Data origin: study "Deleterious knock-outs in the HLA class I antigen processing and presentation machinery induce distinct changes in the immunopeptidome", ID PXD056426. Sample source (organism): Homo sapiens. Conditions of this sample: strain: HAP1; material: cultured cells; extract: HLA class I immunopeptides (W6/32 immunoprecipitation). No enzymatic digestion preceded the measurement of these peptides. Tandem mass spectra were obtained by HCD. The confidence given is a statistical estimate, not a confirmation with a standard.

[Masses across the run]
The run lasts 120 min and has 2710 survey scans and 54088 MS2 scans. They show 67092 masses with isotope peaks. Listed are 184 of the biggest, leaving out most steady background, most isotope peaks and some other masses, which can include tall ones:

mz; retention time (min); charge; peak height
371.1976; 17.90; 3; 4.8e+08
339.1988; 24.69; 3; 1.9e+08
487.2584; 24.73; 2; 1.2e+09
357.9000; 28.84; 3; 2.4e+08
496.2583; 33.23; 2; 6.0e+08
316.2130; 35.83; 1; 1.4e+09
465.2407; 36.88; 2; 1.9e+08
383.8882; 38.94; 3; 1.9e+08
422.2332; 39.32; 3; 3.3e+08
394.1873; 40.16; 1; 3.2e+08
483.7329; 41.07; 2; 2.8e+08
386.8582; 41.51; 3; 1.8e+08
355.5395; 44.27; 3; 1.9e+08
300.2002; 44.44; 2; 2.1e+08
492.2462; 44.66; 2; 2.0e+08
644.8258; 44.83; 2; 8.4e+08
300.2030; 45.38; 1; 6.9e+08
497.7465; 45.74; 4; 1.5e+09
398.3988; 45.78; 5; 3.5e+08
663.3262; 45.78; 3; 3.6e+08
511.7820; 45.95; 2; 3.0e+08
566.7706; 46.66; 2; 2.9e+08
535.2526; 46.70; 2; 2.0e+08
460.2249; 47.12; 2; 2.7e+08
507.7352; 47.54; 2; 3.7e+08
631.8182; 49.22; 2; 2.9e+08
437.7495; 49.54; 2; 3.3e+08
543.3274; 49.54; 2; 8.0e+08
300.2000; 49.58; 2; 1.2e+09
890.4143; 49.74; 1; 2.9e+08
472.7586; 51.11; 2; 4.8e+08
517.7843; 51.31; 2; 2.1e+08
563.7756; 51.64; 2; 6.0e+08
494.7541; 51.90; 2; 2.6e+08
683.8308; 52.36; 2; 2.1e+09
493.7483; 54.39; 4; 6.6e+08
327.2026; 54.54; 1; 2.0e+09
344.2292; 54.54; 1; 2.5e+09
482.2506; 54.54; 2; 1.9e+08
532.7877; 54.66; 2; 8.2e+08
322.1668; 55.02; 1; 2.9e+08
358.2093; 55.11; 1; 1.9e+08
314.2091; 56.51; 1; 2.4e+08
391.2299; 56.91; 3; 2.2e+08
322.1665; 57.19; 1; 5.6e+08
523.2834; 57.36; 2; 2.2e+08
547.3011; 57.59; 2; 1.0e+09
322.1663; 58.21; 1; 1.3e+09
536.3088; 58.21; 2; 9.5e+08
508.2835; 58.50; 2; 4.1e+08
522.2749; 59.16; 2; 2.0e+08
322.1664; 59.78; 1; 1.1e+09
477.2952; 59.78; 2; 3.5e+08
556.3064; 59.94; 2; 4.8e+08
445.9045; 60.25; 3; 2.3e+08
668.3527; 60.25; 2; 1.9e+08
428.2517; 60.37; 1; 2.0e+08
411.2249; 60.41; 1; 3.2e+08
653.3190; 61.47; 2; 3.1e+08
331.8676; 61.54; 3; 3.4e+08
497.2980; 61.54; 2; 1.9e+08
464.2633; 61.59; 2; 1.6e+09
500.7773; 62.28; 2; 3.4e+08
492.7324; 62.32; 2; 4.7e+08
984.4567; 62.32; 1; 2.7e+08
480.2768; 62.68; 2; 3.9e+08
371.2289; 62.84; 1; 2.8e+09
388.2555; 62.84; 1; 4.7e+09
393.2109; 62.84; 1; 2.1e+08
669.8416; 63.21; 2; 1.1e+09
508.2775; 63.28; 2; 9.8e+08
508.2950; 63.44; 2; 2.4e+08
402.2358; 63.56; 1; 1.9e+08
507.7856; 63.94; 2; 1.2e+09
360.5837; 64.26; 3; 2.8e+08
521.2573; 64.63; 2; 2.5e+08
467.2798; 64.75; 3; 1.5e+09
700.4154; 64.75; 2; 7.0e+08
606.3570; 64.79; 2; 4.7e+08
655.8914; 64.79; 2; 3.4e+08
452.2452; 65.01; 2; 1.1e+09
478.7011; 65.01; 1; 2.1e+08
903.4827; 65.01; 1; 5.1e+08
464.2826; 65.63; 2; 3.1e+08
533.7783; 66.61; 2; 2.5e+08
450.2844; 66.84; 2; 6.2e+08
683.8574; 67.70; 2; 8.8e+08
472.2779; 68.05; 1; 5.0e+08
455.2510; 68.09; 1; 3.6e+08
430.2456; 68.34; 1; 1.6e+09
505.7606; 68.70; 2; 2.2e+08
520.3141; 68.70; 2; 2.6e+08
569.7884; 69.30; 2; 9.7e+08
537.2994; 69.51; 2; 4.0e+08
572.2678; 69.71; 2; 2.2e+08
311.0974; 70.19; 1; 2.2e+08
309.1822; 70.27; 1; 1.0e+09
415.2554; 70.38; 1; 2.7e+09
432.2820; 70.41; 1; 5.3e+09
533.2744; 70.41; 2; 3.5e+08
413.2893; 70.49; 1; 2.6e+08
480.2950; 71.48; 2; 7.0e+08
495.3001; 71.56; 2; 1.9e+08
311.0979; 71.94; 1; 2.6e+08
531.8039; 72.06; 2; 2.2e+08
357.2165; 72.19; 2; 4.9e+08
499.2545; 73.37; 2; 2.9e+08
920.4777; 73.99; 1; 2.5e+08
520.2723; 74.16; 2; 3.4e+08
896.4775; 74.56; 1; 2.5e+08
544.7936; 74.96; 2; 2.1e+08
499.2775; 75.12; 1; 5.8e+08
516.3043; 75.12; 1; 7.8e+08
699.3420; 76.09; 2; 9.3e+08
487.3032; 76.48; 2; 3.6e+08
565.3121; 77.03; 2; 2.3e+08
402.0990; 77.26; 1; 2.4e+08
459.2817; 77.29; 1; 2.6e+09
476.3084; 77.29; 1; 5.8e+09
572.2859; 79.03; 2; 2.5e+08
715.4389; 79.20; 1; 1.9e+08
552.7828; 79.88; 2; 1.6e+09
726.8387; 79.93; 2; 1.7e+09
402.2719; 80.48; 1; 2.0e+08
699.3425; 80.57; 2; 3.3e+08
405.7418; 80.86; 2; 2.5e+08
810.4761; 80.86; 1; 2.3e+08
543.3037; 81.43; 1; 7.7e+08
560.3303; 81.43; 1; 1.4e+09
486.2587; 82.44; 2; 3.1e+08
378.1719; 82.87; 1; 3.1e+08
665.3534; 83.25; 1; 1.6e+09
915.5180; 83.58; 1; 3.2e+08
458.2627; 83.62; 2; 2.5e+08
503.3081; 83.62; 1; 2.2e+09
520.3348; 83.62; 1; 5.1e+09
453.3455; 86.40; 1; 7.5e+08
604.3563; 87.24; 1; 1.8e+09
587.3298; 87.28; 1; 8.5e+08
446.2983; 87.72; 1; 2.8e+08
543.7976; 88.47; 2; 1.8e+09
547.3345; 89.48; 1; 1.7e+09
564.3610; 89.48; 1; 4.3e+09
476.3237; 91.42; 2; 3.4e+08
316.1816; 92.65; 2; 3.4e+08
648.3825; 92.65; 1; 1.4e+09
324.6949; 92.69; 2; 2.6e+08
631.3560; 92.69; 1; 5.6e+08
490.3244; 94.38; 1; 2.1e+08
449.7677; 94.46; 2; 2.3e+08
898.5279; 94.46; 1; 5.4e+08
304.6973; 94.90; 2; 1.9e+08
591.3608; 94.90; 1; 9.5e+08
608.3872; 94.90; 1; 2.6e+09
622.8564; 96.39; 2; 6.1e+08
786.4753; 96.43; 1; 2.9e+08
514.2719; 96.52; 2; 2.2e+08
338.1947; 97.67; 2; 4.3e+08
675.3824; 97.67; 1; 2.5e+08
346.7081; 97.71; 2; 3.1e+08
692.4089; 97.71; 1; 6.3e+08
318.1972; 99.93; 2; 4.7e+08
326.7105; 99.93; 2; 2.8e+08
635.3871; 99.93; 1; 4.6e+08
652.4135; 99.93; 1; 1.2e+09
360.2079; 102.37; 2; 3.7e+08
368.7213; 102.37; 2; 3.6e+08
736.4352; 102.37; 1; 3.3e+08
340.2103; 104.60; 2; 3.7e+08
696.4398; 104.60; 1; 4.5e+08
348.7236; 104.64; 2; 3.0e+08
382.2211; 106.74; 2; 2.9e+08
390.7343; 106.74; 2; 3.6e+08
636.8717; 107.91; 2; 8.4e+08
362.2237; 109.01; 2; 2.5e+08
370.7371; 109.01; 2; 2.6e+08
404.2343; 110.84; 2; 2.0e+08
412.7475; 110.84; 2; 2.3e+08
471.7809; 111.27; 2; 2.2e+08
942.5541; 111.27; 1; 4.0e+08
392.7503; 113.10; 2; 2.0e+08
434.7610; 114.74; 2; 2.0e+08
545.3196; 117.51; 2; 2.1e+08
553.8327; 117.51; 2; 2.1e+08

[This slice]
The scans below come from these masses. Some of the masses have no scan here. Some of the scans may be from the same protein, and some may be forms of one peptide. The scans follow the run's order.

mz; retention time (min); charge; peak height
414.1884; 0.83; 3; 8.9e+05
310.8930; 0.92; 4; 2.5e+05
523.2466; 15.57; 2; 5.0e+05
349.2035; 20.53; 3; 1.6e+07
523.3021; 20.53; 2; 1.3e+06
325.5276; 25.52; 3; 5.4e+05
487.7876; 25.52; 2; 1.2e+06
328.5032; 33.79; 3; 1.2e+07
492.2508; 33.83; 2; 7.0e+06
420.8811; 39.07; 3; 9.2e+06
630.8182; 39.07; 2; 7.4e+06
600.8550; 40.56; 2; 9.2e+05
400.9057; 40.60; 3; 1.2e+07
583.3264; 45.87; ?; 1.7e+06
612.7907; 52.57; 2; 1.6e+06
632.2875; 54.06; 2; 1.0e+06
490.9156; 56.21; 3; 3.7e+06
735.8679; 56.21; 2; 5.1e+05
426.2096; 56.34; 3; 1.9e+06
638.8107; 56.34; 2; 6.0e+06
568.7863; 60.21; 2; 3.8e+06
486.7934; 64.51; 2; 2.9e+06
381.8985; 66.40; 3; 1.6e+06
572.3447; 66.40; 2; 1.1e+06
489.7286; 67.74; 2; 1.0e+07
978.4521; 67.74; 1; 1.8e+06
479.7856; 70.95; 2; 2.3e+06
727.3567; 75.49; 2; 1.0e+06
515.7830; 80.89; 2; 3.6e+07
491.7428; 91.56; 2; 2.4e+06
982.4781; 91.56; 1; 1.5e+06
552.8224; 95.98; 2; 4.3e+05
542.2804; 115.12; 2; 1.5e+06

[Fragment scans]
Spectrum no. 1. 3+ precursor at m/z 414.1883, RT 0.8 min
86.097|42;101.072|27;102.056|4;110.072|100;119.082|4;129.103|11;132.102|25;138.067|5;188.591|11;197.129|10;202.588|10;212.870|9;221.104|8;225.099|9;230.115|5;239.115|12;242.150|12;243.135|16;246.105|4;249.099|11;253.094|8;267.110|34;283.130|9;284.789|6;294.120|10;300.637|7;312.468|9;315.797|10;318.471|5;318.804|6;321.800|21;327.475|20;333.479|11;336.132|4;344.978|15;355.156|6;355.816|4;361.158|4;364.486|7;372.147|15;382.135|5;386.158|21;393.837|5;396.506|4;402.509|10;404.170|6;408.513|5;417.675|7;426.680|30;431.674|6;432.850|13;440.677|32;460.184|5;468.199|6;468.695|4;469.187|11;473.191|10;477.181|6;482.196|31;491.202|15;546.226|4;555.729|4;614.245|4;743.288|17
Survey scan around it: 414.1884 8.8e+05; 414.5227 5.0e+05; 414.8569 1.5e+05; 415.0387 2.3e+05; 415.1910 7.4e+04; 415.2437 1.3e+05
Putative peptide: HEHSHDHTQL [99%]
Source protein: Zinc transporter ZIP9 (SLC39A9, Q9NUM3)
Marked peaks: 110.07 is immonium H, 86.10 is immonium L/I, 267.11 is b2, 440.68 is b7²⁺, 482.20 is b8-H2O²⁺, 101.07 is immonium Q, 132.10 is y1, 386.16 is b3-H2O, 743.29 is b6, 243.14 is y2-NH3, 372.15 is b6²⁺, 491.20 is b4, 242.15 is y2-H2O, 239.12 is a2, 249.10 is b2-H2O, 202.59 is b3²⁺, 473.19 is b4-H2O, 225.10 is internal HS, 253.09 is internal HD, 404.17 is b3, 431.67 is b7-H2O²⁺, 230.12 is internal TQ, 408.51 is precursor-NH3³⁺, 546.23 is b9-H2O²⁺, 246.11 is b4²⁺, 102.06 is immonium E

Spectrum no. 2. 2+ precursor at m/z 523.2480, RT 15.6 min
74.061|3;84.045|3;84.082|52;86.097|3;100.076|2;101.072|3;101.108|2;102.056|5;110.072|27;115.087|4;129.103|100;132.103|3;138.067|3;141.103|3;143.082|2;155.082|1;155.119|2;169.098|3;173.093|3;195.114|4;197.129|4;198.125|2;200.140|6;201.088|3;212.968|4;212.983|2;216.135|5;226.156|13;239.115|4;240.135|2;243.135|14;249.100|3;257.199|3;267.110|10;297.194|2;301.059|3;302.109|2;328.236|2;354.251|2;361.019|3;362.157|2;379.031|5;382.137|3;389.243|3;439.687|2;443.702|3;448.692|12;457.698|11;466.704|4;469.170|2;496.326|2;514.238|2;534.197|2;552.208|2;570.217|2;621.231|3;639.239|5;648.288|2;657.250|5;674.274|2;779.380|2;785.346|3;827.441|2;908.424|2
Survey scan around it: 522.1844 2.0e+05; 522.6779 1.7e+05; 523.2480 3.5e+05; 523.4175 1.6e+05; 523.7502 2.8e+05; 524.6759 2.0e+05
Putative peptide: HEDSTSKEL [99%]
Source protein: Trafficking protein particle complex subunit 9 (TRAPPC9, Q96Q05)
Marked peaks: 84.08 is immonium K-NH3, 110.07 is immonium H, 243.14 is y2-H2O, 448.69 is b8-H2O²⁺, 457.70 is b8²⁺, 267.11 is b2, 639.24 is b6-H2O, 102.06 is immonium E, 657.25 is b6, 239.12 is a2, 86.10 is immonium L/I, 84.05 is immonium E-H2O, 382.14 is b3, 785.35 is b7, 132.10 is y1, 74.06 is immonium T, 389.24 is y3, 249.10 is b2-H2O, 552.21 is b5-H2O, 570.22 is b5, 101.11 is immonium K, 514.24 is precursor-H2O²⁺, 779.38 is y7, 469.17 is b4, 908.42 is y8

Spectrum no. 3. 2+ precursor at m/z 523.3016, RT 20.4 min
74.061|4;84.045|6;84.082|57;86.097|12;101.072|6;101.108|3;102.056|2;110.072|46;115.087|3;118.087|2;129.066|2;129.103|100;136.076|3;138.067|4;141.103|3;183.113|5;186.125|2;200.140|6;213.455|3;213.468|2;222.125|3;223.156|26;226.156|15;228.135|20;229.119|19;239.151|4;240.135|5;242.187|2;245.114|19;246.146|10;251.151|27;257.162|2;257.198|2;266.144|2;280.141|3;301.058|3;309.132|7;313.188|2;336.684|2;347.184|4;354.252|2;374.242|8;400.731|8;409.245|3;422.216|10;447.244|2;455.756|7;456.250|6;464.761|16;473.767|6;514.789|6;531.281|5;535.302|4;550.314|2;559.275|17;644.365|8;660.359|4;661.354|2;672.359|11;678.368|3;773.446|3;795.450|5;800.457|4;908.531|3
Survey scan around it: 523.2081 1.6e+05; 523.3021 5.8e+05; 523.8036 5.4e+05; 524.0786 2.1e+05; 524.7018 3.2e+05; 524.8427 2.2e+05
Putative peptide: HLNGHIKQV [99%]
Source protein: POZ-, AT hook-, and zinc finger-containing protein 1 (PATZ1, Q9HBE1)
Marked peaks: 84.08 is immonium K-NH3, 110.07 is immonium H, 251.15 is b2, 223.16 is a2, 228.14 is y2-H2O, 229.12 is y2-NH3, 559.28 is b5, 464.76 is b8²⁺, 86.10 is immonium L/I, 672.36 is b6, 422.22 is b4, 246.15 is y2, 374.24 is y3, 644.37 is a6, 400.73 is b7²⁺, 455.76 is b8-H2O²⁺, 309.13 is internal NGH, 514.79 is precursor-NH3²⁺, 101.07 is immonium Q, 456.25 is b8-NH3²⁺, 84.05 is immonium Q-NH3, 531.28 is a5, 795.45 is y7, 800.46 is b7, 347.18 is b3-H2O, 280.14 is b5²⁺, 908.53 is y8, 101.11 is immonium K, 257.16 is internal KQ, 336.68 is b6²⁺, 118.09 is y1, 242.19 is internal IK

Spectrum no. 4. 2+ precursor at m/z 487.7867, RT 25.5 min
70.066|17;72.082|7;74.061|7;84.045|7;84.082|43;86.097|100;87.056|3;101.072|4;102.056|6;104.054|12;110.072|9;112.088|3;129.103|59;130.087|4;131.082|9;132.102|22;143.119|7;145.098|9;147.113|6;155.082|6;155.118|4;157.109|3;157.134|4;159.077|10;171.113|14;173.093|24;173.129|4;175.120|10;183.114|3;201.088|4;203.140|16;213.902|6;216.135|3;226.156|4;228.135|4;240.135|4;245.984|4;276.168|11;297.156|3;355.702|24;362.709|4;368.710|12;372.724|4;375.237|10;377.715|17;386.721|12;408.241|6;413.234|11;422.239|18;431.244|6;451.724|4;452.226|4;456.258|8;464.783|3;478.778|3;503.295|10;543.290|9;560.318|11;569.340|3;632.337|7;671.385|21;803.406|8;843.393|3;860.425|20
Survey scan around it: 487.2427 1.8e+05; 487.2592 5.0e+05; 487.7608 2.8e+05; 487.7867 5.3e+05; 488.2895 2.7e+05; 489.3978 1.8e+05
Putative peptide: REAVSKTAL [95%]
Source protein: RE1-silencing transcription factor (REST, Q13127)
Marked peaks: 86.10 is immonium L/I, 84.08 is immonium K-NH3, 132.10 is y1, 671.39 is b6, 422.24 is b8²⁺, 377.72 is b7-H2O²⁺, 203.14 is y2, 386.72 is b7²⁺, 413.23 is b8-H2O²⁺, 543.29 is b5, 456.26 is b4, 84.05 is immonium E-H2O, 74.06 is immonium T, 72.08 is immonium V, 102.06 is immonium E, 478.78 is precursor-H2O²⁺, 112.09 is immonium R-NH3

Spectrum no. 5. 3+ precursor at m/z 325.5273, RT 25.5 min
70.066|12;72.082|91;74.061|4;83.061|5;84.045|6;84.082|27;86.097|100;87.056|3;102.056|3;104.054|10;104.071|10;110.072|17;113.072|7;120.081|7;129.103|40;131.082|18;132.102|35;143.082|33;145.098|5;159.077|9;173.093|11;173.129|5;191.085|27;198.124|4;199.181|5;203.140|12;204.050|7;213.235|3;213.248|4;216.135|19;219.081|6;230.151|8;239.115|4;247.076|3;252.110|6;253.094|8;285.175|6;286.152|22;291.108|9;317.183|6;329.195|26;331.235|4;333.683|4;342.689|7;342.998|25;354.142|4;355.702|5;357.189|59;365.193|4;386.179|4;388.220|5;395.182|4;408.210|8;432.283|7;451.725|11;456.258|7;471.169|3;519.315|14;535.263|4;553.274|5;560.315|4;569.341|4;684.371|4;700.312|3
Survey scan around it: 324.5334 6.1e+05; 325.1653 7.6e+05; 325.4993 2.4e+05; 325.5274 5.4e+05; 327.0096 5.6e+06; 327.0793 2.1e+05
Same neutral mass as scan 4, in a different charge state and at about the same time. The peaks in common include that scan's b4, y1 and y2.
Putative peptide: REAVSKTAL [99%]
Source protein: RE1-silencing transcription factor (REST, Q13127)
Marked peaks: 86.10 is immonium L/I, 72.08 is immonium V, 357.19 is b3, 132.10 is y1, 84.08 is immonium K-NH3, 329.20 is a3, 286.15 is b2, 216.14 is internal SK, 519.32 is y5, 203.14 is y2, 173.09 is internal TA, 230.15 is internal KT, 432.28 is y4, 456.26 is b4, 84.05 is immonium E-H2O, 317.18 is internal SKT, 145.10 is internal TA-CO, 388.22 is internal SKTA, 198.12 is internal SK-H2O, 74.06 is immonium T, 102.06 is immonium E

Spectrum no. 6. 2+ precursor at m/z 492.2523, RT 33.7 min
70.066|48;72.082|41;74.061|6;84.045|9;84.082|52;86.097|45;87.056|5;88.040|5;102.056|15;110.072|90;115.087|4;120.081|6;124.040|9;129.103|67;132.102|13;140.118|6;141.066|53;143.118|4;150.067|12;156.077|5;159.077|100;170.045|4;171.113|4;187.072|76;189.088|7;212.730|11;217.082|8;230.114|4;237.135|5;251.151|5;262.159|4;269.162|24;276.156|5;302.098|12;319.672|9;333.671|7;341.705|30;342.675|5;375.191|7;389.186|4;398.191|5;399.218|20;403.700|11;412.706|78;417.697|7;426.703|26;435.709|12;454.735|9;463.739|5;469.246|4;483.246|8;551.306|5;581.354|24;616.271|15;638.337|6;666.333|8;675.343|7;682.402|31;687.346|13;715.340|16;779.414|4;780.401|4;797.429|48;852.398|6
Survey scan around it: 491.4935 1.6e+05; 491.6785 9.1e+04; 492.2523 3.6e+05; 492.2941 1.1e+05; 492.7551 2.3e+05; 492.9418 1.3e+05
Putative peptide: GEDTGRVHL [99%]
Source protein: SH3 domain-containing protein 19 (SH3D19, Q5HYK7)
Marked peaks: 159.08 is a2, 110.07 is immonium H, 187.07 is b2, 797.43 is y7, 86.10 is immonium L/I, 72.08 is immonium V, 682.40 is y6, 341.71 is y6²⁺, 426.70 is b8²⁺, 269.16 is y2, 581.35 is y5, 399.22 is y7²⁺, 715.34 is b7, 616.27 is b6, 102.06 is immonium E, 132.10 is y1, 687.35 is a7, 302.10 is b3, 454.74 is y8-H2O²⁺, 84.05 is immonium E-H2O, 483.25 is precursor-H2O²⁺, 217.08 is internal DT, 189.09 is internal DT-CO, 417.70 is b8-H2O²⁺, 74.06 is immonium T, 852.40 is b8, 251.15 is y2-H2O, 463.74 is y8²⁺, 88.04 is immonium D, 237.14 is internal VH, 780.40 is y7-NH3, 779.41 is y7-H2O

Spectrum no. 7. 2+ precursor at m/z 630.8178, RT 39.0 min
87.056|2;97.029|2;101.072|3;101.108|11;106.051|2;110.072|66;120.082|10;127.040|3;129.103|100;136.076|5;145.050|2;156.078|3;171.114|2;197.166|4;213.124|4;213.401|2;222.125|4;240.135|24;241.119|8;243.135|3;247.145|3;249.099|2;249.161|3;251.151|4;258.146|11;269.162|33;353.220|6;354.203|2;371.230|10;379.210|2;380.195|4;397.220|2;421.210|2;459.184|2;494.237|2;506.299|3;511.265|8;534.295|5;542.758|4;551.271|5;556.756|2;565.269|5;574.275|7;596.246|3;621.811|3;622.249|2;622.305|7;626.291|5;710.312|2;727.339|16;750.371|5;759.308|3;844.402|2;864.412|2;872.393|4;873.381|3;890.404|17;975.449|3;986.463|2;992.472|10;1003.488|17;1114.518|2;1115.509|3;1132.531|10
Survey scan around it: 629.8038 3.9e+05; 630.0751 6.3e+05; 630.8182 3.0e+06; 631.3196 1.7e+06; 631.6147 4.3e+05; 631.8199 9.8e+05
Putative peptide: KELYTDNQHL [99%]
Source protein: CDK5 regulatory subunit-associated protein 2 (CDK5RAP2, Q96SN8)
Marked peaks: 110.07 is immonium H, 269.16 is y2, 240.14 is b2-H2O, 890.40 is y7, 1003.49 is y8, 727.34 is y6, 258.15 is b2, 101.11 is a1, 1132.53 is y9, 992.47 is b8, 371.23 is b3, 241.12 is b2-NH3, 511.27 is y4, 622.31 is precursor-NH3²⁺, 353.22 is b3-H2O, 136.08 is immonium Y, 565.27 is b9²⁺, 626.29 is y5, 750.37 is b6, 534.30 is b4, 251.15 is y2-H2O, 380.20 is y3-NH3, 872.39 is y7-H2O, 975.45 is b8-NH3, 101.07 is immonium Q, 1115.51 is y9-NH3, 873.38 is y7-NH3, 621.81 is precursor-H2O²⁺, 243.14 is internal EL, 506.30 is a4, 1114.52 is y9-H2O, 354.20 is b3-NH3, 710.31 is y6-NH3, 397.22 is y3, 986.46 is y8-NH3, 87.06 is immonium N, 459.18 is internal TDNQ, 494.24 is y4-NH3, 379.21 is y3-H2O, 556.76 is b9-NH3²⁺, 864.41 is b7

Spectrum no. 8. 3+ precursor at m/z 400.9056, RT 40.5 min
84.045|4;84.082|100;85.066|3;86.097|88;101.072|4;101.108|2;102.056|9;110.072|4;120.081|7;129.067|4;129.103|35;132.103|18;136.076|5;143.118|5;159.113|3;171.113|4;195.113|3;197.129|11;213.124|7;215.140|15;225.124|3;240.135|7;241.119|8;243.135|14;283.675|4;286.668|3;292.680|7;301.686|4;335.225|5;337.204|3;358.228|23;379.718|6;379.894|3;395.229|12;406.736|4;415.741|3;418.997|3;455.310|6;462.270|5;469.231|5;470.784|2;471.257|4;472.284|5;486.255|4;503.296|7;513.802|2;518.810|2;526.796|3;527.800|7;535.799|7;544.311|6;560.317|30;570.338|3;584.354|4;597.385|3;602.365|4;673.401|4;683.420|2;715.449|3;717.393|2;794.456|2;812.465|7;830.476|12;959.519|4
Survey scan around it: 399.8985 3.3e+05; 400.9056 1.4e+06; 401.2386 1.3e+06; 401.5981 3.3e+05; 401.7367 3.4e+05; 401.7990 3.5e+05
Putative peptide: KEIDGRLKEL [99%]
Source protein: 26S proteasome regulatory subunit 10B (PSMC6, P62333)
Marked peaks: 84.08 is immonium K-NH3, 86.10 is immonium L/I, 358.23 is y6²⁺, 132.10 is y1, 243.14 is y2-H2O, 830.48 is y7, 395.23 is precursor-NH3³⁺, 102.06 is immonium E, 241.12 is b2-NH3, 812.47 is b7, 527.80 is y9-H2O²⁺, 240.14 is b2-H2O, 455.31 is internal GRLK, 472.28 is y8²⁺, 469.23 is b4-NH3, 462.27 is b8-NH3²⁺, 486.26 is b4, 84.05 is immonium E-H2O, 406.74 is b7²⁺, 526.80 is b9-NH3²⁺, 715.45 is y6, 415.74 is y7²⁺, 101.11 is a1, 794.46 is b7-H2O, 470.78 is b8²⁺

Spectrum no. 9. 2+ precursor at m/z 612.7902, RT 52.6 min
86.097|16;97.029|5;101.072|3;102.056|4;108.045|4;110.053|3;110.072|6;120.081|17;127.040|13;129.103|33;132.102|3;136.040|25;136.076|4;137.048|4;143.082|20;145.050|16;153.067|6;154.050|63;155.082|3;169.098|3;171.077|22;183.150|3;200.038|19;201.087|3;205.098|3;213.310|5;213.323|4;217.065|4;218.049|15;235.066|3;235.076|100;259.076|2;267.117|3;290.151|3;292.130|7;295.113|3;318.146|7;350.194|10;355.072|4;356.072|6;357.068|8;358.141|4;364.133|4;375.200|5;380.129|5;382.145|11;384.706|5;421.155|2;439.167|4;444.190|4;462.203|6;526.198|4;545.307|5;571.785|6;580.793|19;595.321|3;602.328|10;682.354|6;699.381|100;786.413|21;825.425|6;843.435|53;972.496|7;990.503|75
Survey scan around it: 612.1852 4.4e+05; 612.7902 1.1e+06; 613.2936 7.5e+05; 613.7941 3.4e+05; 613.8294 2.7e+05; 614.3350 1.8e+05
Putative peptide: SM[+15.9949]FGSPGGLREA [99%]
Source protein: POZ-, AT hook-, and zinc finger-containing protein 1 (PATZ1, Q9HBE1)
Marked peaks: 235.08 is b2, 699.38 is y7, 990.50 is y10, 843.44 is y9, 171.08 is b2-CH4SO, 786.41 is y8, 580.79 is precursor-CH4SO²⁺, 120.08 is immonium F, 86.10 is immonium L/I, 382.15 is b3, 350.19 is y7²⁺, 602.33 is y6, 292.13 is internal FGS, 318.15 is b3-CH4SO, 972.50 is y10-H2O, 682.35 is y7-NH3, 825.43 is y9-H2O, 462.20 is b5-CH4SO, 384.71 is y8-H2O²⁺, 545.31 is y5, 375.20 is y3, 102.06 is immonium E, 364.13 is b3-H2O, 217.07 is b2-H2O, 526.20 is b5, 439.17 is b4, 201.09 is y2-H2O, 205.10 is internal FG, 267.12 is internal M[+15.9949]F-CO, 155.08 is internal PG, 295.11 is internal M[+15.9949]F, 421.16 is b4-H2O

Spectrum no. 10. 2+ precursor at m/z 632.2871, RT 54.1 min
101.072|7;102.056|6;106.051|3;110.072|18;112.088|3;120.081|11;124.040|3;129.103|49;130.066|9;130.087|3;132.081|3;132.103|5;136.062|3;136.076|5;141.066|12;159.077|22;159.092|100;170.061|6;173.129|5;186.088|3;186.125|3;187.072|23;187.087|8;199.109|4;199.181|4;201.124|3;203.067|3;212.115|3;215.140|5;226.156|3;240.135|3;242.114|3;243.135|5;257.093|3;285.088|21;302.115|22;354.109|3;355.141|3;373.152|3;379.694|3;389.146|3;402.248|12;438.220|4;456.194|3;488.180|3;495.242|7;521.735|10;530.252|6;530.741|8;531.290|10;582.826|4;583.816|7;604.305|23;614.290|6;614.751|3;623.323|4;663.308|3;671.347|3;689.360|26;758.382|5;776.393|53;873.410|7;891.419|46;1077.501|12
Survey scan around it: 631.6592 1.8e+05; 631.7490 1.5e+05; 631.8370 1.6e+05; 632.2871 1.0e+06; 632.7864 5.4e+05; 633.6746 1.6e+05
Putative peptide: GEWDSGTENRL [99%]
Source protein: SH3 domain-containing protein 19 (SH3D19, Q5HYK7)
Marked peaks: 159.09 is immonium W, 776.39 is y7, 891.42 is y8, 689.36 is y6, 187.07 is b2, 159.08 is a2, 302.12 is internal WD, 402.25 is y3, 1077.50 is y9, 531.29 is y4, 530.74 is y9-NH3²⁺, 873.41 is y8-H2O, 102.06 is immonium E, 530.25 is y9-H2O²⁺, 132.10 is y1, 758.38 is y7-H2O, 373.15 is b3, 379.69 is y7-H2O²⁺, 355.14 is b3-H2O, 112.09 is immonium R-NH3, 203.07 is internal DS, 488.18 is b4, 389.15 is internal WDS, 671.35 is y6-H2O

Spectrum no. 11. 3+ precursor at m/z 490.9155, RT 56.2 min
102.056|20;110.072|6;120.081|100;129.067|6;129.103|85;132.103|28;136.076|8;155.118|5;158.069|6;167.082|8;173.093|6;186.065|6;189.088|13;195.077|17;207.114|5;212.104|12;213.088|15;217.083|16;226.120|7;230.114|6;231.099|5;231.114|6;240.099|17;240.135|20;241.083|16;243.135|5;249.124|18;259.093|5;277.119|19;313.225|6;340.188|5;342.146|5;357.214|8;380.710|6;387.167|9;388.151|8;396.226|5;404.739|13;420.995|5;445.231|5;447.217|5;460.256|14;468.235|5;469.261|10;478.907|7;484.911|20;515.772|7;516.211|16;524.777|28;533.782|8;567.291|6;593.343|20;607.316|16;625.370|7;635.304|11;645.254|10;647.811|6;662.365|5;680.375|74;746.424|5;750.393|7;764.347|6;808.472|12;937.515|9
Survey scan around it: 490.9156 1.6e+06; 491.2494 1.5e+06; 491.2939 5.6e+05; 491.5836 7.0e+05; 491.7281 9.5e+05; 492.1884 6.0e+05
Putative peptide: QEFEEKSGRTFL [99%]
Source protein: RNA polymerase II subunit A C-terminal domain phosphatase SSU72 (SSU72, Q9NP77)
Marked peaks: 120.08 is immonium F, 680.38 is y6, 524.78 is y9-H2O²⁺, 132.10 is y1, 102.06 is immonium E, 484.91 is precursor-H2O³⁺, 593.34 is y5, 277.12 is internal EF, 249.12 is internal TF, 240.10 is b2-H2O, 607.32 is y10²⁺, 241.08 is b2-NH3, 516.21 is b4-H2O, 460.26 is y8-H2O²⁺, 404.74 is y7²⁺, 808.47 is y7, 645.25 is b5-H2O, 469.26 is y8²⁺, 937.52 is y8, 387.17 is b3-H2O, 533.78 is y9²⁺, 388.15 is b3-NH3, 231.11 is internal TF-H2O, 230.11 is a2, 662.37 is y6-H2O, 396.23 is y7-NH3²⁺, 231.10 is internal EE-CO, 259.09 is internal EE

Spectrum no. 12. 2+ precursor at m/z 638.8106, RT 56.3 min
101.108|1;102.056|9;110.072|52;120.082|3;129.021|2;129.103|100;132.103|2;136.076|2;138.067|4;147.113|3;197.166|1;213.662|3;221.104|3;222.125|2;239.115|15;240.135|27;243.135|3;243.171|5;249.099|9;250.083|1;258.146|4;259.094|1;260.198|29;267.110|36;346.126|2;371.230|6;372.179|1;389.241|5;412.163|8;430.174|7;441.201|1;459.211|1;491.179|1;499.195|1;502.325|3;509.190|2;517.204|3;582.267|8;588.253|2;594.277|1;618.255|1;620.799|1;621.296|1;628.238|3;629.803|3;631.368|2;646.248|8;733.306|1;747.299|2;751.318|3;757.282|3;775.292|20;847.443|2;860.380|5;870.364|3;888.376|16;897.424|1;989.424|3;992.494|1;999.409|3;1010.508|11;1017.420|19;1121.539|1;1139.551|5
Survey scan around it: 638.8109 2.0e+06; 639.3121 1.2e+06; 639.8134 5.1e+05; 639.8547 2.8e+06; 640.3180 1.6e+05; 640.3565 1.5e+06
Putative peptide: HEYSEELEKL [99%]
Source protein: Structural maintenance of chromosomes protein 1A (SMC1A, Q14683)
Marked peaks: 110.07 is immonium H, 267.11 is b2, 260.20 is y2, 240.14 is internal EK-H2O, 775.29 is b6, 1017.42 is b8, 888.38 is b7, 239.12 is a2, 1010.51 is y8, 249.10 is b2-H2O, 102.06 is immonium E, 412.16 is b3-H2O, 646.25 is b5, 430.17 is b3, 371.23 is y3-H2O, 243.17 is y2-NH3, 1139.55 is y9, 860.38 is a7, 389.24 is y3, 258.15 is internal EK, 989.42 is a8, 870.36 is b7-H2O, 502.33 is y4, 243.14 is internal EL, 999.41 is b8-H2O, 517.20 is b4, 629.80 is precursor-H2O²⁺, 757.28 is b6-H2O, 628.24 is b5-H2O, 847.44 is y7, 509.19 is internal EYSE, 132.10 is y1, 747.30 is a6, 346.13 is internal SEE, 136.08 is immonium Y, 631.37 is y5, 1121.54 is y9-H2O, 372.18 is internal EEL, 101.11 is immonium K, 259.09 is internal EE, 459.21 is internal SEEL, 992.49 is y8-H2O, 499.20 is b4-H2O, 618.26 is a5

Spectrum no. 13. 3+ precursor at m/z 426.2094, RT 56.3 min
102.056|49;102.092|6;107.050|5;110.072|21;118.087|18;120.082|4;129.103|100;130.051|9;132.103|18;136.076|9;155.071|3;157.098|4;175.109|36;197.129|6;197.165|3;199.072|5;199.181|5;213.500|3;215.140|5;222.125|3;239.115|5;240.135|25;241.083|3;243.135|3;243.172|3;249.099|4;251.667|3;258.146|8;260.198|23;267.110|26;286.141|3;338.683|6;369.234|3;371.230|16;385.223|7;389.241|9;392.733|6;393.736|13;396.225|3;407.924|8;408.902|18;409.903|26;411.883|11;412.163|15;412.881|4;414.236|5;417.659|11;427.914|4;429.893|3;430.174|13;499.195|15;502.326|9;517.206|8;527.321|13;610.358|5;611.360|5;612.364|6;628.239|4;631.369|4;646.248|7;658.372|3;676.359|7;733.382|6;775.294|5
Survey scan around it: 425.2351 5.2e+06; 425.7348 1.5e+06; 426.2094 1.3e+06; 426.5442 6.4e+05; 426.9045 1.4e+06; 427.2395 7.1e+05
The same neutral mass as scan 12, in a different charge state and at about the same time. The peaks in common include scan 12's b4, b5, b6, y1, y2, y3, y4 and y5.
Putative peptide: HEYSEELEKL [99%]
Source protein: Structural maintenance of chromosomes protein 1A (SMC1A, Q14683)
Marked peaks: 102.06 is immonium E, 267.11 is b2, 260.20 is y2, 110.07 is immonium H, 132.10 is y1, 371.23 is y3-H2O, 499.20 is b4-H2O, 412.16 is b3-H2O, 430.17 is b3, 136.08 is immonium Y, 502.33 is y4, 389.24 is y3, 517.21 is b4, 646.25 is b5, 239.12 is a2, 775.29 is b6, 628.24 is b5-H2O, 249.10 is b2-H2O, 631.37 is y5, 251.67 is y4²⁺, 243.17 is y2-NH3

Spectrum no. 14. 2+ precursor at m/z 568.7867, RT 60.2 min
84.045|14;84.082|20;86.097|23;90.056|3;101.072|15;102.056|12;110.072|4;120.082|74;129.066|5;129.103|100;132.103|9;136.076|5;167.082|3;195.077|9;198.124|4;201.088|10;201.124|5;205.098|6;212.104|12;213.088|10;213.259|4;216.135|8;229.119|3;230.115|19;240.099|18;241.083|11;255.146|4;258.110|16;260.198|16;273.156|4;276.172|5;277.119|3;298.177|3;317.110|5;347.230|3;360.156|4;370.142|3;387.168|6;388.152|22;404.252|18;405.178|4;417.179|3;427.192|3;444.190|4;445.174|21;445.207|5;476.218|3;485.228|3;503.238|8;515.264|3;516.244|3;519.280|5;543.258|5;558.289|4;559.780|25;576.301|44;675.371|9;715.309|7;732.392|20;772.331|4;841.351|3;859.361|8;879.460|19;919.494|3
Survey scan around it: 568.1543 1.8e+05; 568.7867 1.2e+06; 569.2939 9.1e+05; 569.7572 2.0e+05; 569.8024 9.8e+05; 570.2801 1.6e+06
Putative peptide: QEFGVGDGSKL [99%]
Source protein: Midnolin (MIDN, Q504T8)
Marked peaks: 120.08 is immonium F, 576.30 is y6, 559.78 is precursor-H2O²⁺, 86.10 is immonium L/I, 388.15 is b3-NH3, 445.17 is b4-NH3, 732.39 is y8, 84.08 is immonium K-NH3, 230.12 is a2, 879.46 is y9, 240.10 is b2-H2O, 404.25 is y4, 260.20 is y2, 258.11 is b2, 101.07 is a1, 84.05 is immonium E-H2O, 102.06 is immonium E, 241.08 is b2-NH3, 675.37 is y7, 132.10 is y1, 859.36 is b9-H2O, 216.14 is internal SK, 503.24 is b10²⁺, 715.31 is b7-H2O, 205.10 is internal FG, 387.17 is b3-H2O, 543.26 is b5-H2O, 519.28 is y5, 317.11 is internal GDGS, 198.12 is internal SK-H2O, 772.33 is b8-H2O, 405.18 is b3, 444.19 is b4-H2O, 255.15 is internal GSK-H2O, 558.29 is y6-H2O, 273.16 is internal GSK, 347.23 is y3, 277.12 is internal EF

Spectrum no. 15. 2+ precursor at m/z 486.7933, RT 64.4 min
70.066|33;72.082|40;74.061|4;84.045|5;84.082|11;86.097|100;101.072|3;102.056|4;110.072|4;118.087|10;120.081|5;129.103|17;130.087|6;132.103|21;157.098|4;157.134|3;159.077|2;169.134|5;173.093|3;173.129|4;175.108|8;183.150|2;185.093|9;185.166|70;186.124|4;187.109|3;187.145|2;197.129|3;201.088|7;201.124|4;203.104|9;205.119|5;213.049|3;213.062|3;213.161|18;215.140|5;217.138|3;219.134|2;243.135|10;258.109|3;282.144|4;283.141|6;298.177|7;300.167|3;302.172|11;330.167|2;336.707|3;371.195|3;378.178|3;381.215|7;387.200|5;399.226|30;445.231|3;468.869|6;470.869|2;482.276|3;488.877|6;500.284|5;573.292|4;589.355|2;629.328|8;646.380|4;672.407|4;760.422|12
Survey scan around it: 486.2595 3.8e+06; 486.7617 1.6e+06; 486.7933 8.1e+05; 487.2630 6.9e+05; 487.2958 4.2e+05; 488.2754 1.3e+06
Putative peptide: LVNGKSLEL [95%]
Source protein: Fanconi anemia group I protein (FANCI, Q9NVI1)
Marked peaks: 86.10 is immonium L/I, 185.17 is a2, 72.08 is immonium V, 132.10 is y1, 213.16 is b2, 760.42 is y7, 84.08 is immonium K-NH3, 243.14 is y2-H2O, 84.05 is immonium E-H2O, 387.20 is internal NGKS, 102.06 is immonium E, 186.12 is internal GK, 201.12 is internal SL, 646.38 is y6, 173.13 is internal SL-CO, 300.17 is internal NGK, 589.36 is y5, 330.17 is internal SLE

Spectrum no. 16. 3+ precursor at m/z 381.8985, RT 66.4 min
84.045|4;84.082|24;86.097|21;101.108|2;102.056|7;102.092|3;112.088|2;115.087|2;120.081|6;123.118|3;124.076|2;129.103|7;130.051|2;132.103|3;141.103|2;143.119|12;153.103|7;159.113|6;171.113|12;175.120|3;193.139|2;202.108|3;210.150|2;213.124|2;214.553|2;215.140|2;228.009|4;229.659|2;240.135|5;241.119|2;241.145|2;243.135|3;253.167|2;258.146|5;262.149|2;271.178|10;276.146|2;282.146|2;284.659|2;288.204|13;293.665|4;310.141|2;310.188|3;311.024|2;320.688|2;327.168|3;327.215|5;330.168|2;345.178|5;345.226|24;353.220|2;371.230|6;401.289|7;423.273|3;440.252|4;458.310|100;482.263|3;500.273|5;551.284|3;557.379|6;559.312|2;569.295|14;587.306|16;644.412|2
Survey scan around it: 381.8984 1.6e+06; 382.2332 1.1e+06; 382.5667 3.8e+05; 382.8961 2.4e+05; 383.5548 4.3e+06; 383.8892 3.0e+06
Putative peptide: KELESVGIRL [99%]
Source protein: Developmentally-regulated GTP-binding protein 2 (DRG2, P55039)
Marked peaks: 458.31 is y4, 84.08 is immonium K-NH3, 86.10 is immonium L/I, 587.31 is b5, 569.30 is b5-H2O, 288.20 is y2, 171.11 is internal GI, 143.12 is internal GI-CO, 271.18 is y2-NH3, 401.29 is y3, 102.06 is immonium E, 371.23 is b3, 557.38 is y5, 240.14 is b2-H2O, 500.27 is b4, 327.22 is internal GIR, 258.15 is b2, 84.05 is immonium E-H2O, 482.26 is b4-H2O, 132.10 is y1, 243.14 is internal EL, 644.41 is y6, 101.11 is a1, 229.66 is y4²⁺, 215.14 is internal EL-CO, 559.31 is a5, 353.22 is b3-H2O, 330.17 is internal LES, 112.09 is immonium R-NH3, 241.12 is b2-NH3

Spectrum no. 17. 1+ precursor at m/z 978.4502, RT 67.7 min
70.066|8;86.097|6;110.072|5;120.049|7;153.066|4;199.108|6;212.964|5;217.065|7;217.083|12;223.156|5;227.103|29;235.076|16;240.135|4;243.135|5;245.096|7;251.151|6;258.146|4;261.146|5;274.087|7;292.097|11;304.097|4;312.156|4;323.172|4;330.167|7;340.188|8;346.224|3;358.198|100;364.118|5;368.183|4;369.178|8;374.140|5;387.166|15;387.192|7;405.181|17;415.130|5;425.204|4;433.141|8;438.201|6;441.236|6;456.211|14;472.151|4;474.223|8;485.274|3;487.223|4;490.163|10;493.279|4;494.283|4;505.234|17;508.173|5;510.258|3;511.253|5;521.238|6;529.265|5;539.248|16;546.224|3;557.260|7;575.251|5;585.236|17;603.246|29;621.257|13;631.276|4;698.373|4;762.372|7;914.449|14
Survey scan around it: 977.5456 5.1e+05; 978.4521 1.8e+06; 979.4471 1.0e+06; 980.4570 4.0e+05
Putative peptide: SELGSM[+15.9949]PEL [99%]
Source protein: Leucine--tRNA ligase, cytoplasmic (LARS1, Q9P2J5)
Marked peaks: 358.20 is y3, 603.25 is b6-H2O, 227.10 is internal PE, 505.23 is y4, 405.18 is internal LGSM[+15.9949], 235.08 is internal SM[+15.9949], 456.21 is b5-H2O, 914.45 is precursor-CH4SO, 621.26 is b6, 217.08 is b2, 292.10 is internal GSM[+15.9949], 70.07 is immonium P, 474.22 is b5, 340.19 is y3-H2O, 369.18 is b4-H2O, 762.37 is y7, 217.07 is internal SM[+15.9949]-H2O, 274.09 is internal GSM[+15.9949]-H2O, 387.19 is b4, 245.10 is internal M[+15.9949]P, 557.26 is b6-CH4SO, 330.17 is b3, 441.24 is y4-CH4SO, 199.11 is internal PE-CO, 86.10 is immonium L/I, 243.14 is y2-H2O, 374.14 is internal M[+15.9949]PE, 261.15 is y2, 631.28 is y6-H2O, 487.22 is y4-H2O, 258.15 is internal LGS, 698.37 is y7-CH4SO, 240.14 is internal LGS-H2O

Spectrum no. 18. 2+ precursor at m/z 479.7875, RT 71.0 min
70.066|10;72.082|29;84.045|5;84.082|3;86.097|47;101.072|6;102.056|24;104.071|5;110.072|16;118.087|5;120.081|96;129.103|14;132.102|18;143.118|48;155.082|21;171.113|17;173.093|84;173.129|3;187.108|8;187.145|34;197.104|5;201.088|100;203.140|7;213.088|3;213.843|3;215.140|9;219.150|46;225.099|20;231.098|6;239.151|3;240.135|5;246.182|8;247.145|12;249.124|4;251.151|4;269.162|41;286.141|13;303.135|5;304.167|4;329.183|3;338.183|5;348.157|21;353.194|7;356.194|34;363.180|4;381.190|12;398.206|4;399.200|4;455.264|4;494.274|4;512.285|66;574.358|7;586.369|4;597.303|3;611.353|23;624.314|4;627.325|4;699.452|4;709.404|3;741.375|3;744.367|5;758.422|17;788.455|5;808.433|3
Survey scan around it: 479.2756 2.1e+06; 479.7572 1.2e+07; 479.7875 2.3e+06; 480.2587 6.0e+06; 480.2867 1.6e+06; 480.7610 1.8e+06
Putative peptide: GLDVSLQKV [40%]
Source protein: Glutamate receptor ionotropic, delta-1 (GRID1, Q9ULK0), if the peptide is right
Marked peaks: 143.12 is a2, 86.10 is immonium L/I, 72.08 is immonium V, 171.11 is b2, 286.14 is b3, 246.18 is y2, 574.36 is y5, 101.07 is immonium Q, 788.46 is y7, 118.09 is y1, 84.05 is immonium Q-NH3, 84.08 is immonium K-NH3
Likely also present: AEFVGVSHL/2 at m/z 479.76, with 132.10 is y1, 201.09 is b2, 269.16 is y2, 348.16 is b3, 356.19 is y3, 455.26 is y4, 512.29 is y5, 611.35 is y6, 758.42 is y7

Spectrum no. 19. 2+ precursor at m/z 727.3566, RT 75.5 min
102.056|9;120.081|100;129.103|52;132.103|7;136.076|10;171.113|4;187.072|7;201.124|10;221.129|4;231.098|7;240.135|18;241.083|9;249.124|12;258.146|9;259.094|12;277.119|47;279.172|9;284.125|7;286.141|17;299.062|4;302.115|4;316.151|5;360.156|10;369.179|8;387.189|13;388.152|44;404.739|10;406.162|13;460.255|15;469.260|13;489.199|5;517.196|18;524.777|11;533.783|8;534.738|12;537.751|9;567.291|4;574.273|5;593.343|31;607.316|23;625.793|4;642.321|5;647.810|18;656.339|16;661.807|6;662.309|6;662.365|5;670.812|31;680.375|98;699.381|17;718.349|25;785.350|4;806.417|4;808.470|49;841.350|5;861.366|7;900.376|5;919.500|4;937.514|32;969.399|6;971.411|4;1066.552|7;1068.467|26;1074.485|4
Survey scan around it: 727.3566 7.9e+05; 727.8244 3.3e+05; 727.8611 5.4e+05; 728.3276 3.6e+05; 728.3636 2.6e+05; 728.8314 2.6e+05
Against scan 11, the neutral mass is about 17.03 Da lighter. The peaks in common include scan 11's y5, y6, y7, y7²⁺, y8, y8²⁺, y9²⁺ and y10²⁺.
Putative peptide: [-17.0265]-QEFEEKSGRTFL [99%]
Source protein: RNA polymerase II subunit A C-terminal domain phosphatase SSU72 (SSU72, Q9NP77)
Marked peaks: 120.08 is immonium F, 680.38 is y6, 808.47 is y7, 277.12 is internal EF, 388.15 is b3, 937.51 is y8, 593.34 is y5, 718.35 is precursor-H2O²⁺, 607.32 is y10²⁺, 240.14 is internal EK-H2O, 517.20 is b4, 460.26 is y8-H2O²⁺, 406.16 is internal EFE, 469.26 is y8²⁺, 387.19 is internal EEK, 249.12 is internal TF, 259.09 is internal EE, 524.78 is y9-H2O²⁺, 360.16 is a3, 404.74 is y7²⁺, 241.08 is b2, 537.75 is b9²⁺, 102.06 is immonium E, 258.15 is internal EK, 279.17 is y2, 369.18 is internal EEK-H2O, 533.78 is y9²⁺, 1066.55 is y9, 861.37 is b7, 132.10 is y1, 231.10 is internal EE-CO, 662.31 is b11²⁺ iso1, 661.81 is b11²⁺, 900.38 is b8-H2O, 662.37 is y6-H2O, 489.20 is a4, 919.50 is y8-H2O, 221.13 is internal TF-CO, 1074.49 is b9

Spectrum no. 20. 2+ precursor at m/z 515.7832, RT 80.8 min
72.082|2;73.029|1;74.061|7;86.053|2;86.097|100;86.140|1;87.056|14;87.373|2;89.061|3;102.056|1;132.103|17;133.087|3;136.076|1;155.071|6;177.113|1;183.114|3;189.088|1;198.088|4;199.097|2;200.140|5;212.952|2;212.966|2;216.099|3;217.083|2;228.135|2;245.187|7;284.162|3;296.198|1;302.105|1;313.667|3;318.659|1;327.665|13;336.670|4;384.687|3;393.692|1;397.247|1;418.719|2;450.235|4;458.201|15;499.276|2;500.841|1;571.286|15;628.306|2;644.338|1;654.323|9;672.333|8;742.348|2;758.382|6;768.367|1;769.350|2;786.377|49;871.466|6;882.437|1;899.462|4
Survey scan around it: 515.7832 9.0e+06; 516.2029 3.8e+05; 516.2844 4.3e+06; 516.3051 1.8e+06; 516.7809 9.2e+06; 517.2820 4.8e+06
Putative peptide: REGDLTNLL [99%]
Source protein: Fanconi anemia group I protein (FANCI, Q9NVI1)
Marked peaks: 86.10 is immonium L/I, 786.38 is b7, 132.10 is y1, 458.20 is b4, 571.29 is b5, 87.06 is immonium N, 327.67 is b6-H2O²⁺, 654.32 is b6-H2O, 672.33 is b6, 245.19 is y2, 74.06 is immonium T, 871.47 is a8, 758.38 is a7, 200.14 is internal NL-CO, 899.46 is b8, 336.67 is b6²⁺, 450.24 is b8²⁺, 198.09 is internal TN-H2O, 216.10 is internal TN, 384.69 is b7-H2O²⁺, 228.14 is internal NL, 769.35 is b7-NH3, 768.37 is b7-H2O, 393.69 is b7²⁺, 644.34 is a6, 882.44 is b8-NH3, 102.06 is immonium E

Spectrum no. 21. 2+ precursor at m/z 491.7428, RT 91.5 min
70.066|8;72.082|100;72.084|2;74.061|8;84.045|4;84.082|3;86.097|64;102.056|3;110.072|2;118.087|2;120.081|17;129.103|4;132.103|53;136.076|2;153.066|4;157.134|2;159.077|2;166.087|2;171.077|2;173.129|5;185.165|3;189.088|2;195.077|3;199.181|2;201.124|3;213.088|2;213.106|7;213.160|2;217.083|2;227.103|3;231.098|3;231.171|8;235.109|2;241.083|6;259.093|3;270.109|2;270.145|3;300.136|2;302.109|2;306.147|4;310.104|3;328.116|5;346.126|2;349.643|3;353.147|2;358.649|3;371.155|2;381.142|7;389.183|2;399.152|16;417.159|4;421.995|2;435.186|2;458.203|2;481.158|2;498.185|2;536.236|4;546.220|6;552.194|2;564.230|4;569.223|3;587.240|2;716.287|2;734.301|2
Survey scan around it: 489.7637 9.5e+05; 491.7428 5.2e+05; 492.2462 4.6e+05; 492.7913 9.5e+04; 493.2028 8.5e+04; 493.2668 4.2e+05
Putative peptide: EESAFSTVL [99%]
Source protein: DmX-like protein 1 (DMXL1, Q9Y485)
Marked peaks: 72.08 is immonium V, 86.10 is immonium L/I, 132.10 is y1, 120.08 is immonium F, 399.15 is b4-H2O, 74.06 is immonium T, 231.17 is y2, 546.22 is b5-H2O, 241.08 is b2-H2O, 173.13 is internal TV-CO, 328.12 is b3-H2O, 84.05 is immonium E-H2O, 564.23 is b5, 306.15 is internal SAF, 417.16 is b4, 536.24 is a5, 102.06 is a1, 201.12 is internal TV, 259.09 is b2, 231.10 is a2, 217.08 is internal ES, 159.08 is internal SA, 171.08 is internal ST-H2O, 346.13 is b3, 189.09 is internal ST, 213.16 is y2-H2O, 235.11 is internal FS, 734.30 is b7-H2O, 435.19 is internal ESAF

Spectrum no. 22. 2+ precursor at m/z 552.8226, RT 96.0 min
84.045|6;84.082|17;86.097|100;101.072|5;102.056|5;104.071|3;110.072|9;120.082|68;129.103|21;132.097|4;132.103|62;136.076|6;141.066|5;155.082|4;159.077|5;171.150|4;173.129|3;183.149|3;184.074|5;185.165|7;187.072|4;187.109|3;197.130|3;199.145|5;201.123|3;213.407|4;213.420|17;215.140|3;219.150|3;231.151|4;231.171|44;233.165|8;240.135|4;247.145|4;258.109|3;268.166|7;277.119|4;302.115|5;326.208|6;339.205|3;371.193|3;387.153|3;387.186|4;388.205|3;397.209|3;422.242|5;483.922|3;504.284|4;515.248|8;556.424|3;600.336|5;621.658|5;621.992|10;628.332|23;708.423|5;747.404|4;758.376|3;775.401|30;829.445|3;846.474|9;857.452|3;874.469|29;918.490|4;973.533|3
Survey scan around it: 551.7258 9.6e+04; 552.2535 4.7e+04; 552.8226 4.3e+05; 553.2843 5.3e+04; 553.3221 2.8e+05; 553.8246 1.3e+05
Putative peptide: KEEQIFVVI [99%]
Source protein: Serine/threonine-protein kinase BRSK2 (BRSK2, Q8IWQ3)
Marked peaks: 86.10 is immonium L/I, 120.08 is immonium F, 132.10 is y1, 231.17 is y2, 775.40 is b6, 874.47 is b7, 628.33 is b5, 84.08 is immonium K-NH3, 846.47 is a7, 515.25 is b4, 84.05 is immonium E-H2O, 101.07 is immonium Q, 600.34 is a5, 199.15 is internal VV, 102.06 is immonium E, 171.15 is internal VV-CO, 747.40 is a6, 387.19 is b3, 240.14 is b2-H2O, 247.15 is internal FV, 973.53 is b8, 258.11 is internal EQ, 388.21 is b6²⁺, 758.38 is b6-NH3, 371.19 is internal EQI, 219.15 is internal FV-CO, 387.15 is internal EEQ

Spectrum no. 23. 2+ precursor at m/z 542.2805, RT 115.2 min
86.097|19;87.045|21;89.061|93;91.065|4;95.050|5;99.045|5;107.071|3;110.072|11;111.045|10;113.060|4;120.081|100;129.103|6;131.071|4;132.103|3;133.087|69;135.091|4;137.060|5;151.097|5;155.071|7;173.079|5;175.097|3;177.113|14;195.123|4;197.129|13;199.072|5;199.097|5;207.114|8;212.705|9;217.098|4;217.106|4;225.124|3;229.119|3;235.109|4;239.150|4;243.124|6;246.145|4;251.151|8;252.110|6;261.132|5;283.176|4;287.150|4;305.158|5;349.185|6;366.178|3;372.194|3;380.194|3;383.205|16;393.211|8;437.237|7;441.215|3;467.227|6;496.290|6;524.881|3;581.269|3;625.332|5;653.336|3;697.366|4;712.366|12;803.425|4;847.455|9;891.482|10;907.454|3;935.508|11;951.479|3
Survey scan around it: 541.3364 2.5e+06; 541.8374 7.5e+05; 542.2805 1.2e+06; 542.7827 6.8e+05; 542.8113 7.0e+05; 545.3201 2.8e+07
Putative peptide: [-17.0265]-QLFSEIHNL [99%]
Source protein: CDK5 regulatory subunit-associated protein 2 (CDK5RAP2, Q96SN8)
Marked peaks: 120.08 is immonium F, 86.10 is immonium L/I, 383.21 is y3, 197.13 is a2, 712.37 is y6, 110.07 is immonium H, 207.11 is b2-H2O, 467.23 is internal SEIH, 496.29 is y4, 625.33 is y5, 246.15 is y2, 441.22 is b4-H2O, 225.12 is b2, 366.18 is y3-NH3, 380.19 is internal EIH, 372.19 is b3, 132.10 is y1, 229.12 is y2-NH3

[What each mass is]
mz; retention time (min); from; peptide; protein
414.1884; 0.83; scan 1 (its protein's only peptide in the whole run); HEHSHDHTQL; SLC39A9 (rests on one peptide)
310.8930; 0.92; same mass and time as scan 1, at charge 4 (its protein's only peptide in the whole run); HEHSHDHTQL; SLC39A9 (rests on one peptide)
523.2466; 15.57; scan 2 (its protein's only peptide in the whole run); HEDSTSKEL; TRAPPC9 (rests on one peptide)
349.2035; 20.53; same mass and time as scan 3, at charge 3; HLNGHIKQV; PATZ1
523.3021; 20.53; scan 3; HLNGHIKQV; PATZ1
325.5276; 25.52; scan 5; REAVSKTAL; REST
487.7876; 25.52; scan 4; REAVSKTAL; REST
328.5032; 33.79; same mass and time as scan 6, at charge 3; GEDTGRVHL; SH3D19
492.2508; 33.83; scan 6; GEDTGRVHL; SH3D19
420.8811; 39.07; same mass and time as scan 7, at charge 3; KELYTDNQHL; CDK5RAP2
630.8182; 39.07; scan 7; KELYTDNQHL; CDK5RAP2
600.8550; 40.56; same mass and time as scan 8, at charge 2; KEIDGRLKEL; PSMC6
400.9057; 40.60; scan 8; KEIDGRLKEL; PSMC6
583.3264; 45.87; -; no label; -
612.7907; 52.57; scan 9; SM[+15.9949]FGSPGGLREA; PATZ1
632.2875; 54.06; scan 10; GEWDSGTENRL; SH3D19
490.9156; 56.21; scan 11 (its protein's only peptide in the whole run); QEFEEKSGRTFL; SSU72 (rests on one peptide)
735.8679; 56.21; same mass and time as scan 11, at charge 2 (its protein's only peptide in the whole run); QEFEEKSGRTFL; SSU72 (rests on one peptide)
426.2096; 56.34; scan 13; HEYSEELEKL; SMC1A
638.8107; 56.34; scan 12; HEYSEELEKL; SMC1A
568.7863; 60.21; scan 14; QEFGVGDGSKL; MIDN
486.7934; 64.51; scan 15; LVNGKSLEL; FANCI
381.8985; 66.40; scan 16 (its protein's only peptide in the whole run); KELESVGIRL; DRG2 (rests on one peptide)
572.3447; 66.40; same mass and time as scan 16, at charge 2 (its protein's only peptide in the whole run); KELESVGIRL; DRG2 (rests on one peptide)
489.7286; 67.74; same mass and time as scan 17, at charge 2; SELGSM[+15.9949]PEL; LARS1
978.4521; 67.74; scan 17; SELGSM[+15.9949]PEL; LARS1
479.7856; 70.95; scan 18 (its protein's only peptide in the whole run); GLDVSLQKV (only a guess); GRID1, if the peptide is right (rests on one peptide)
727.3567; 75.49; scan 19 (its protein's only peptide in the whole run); [-17.0265]-QEFEEKSGRTFL; SSU72 (rests on one peptide)
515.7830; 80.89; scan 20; REGDLTNLL; FANCI
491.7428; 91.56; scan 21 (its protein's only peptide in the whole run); EESAFSTVL; DMXL1 (rests on one peptide)
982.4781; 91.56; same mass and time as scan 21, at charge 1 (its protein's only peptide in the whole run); EESAFSTVL; DMXL1 (rests on one peptide)
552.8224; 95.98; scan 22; KEEQIFVVI; BRSK2
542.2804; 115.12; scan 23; [-17.0265]-QLFSEIHNL; CDK5RAP2

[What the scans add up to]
- Scans 3 and 9: 2 peptides of POZ-, AT hook-, and zinc finger-containing protein 1 (PATZ1, Q9HBE1). These scans cover residues 278-289 and 427-435 of its 687 residues.
- Scans 6 and 10: 2 peptides of SH3 domain-containing protein 19 (SH3D19, Q5HYK7). These scans cover residues 66-76 and 458-466 of its 790 residues.
- Scans 7 and 23: 2 peptides of CDK5 regulatory subunit-associated protein 2 (CDK5RAP2, Q96SN8). These scans cover residues 665-674 and 1222-1230 of its 1893 residues.
- Scans 15 and 20: 2 peptides of Fanconi anemia group I protein (FANCI, Q9NVI1). These scans cover residues 25-33 and 121-129 of its 1328 residues.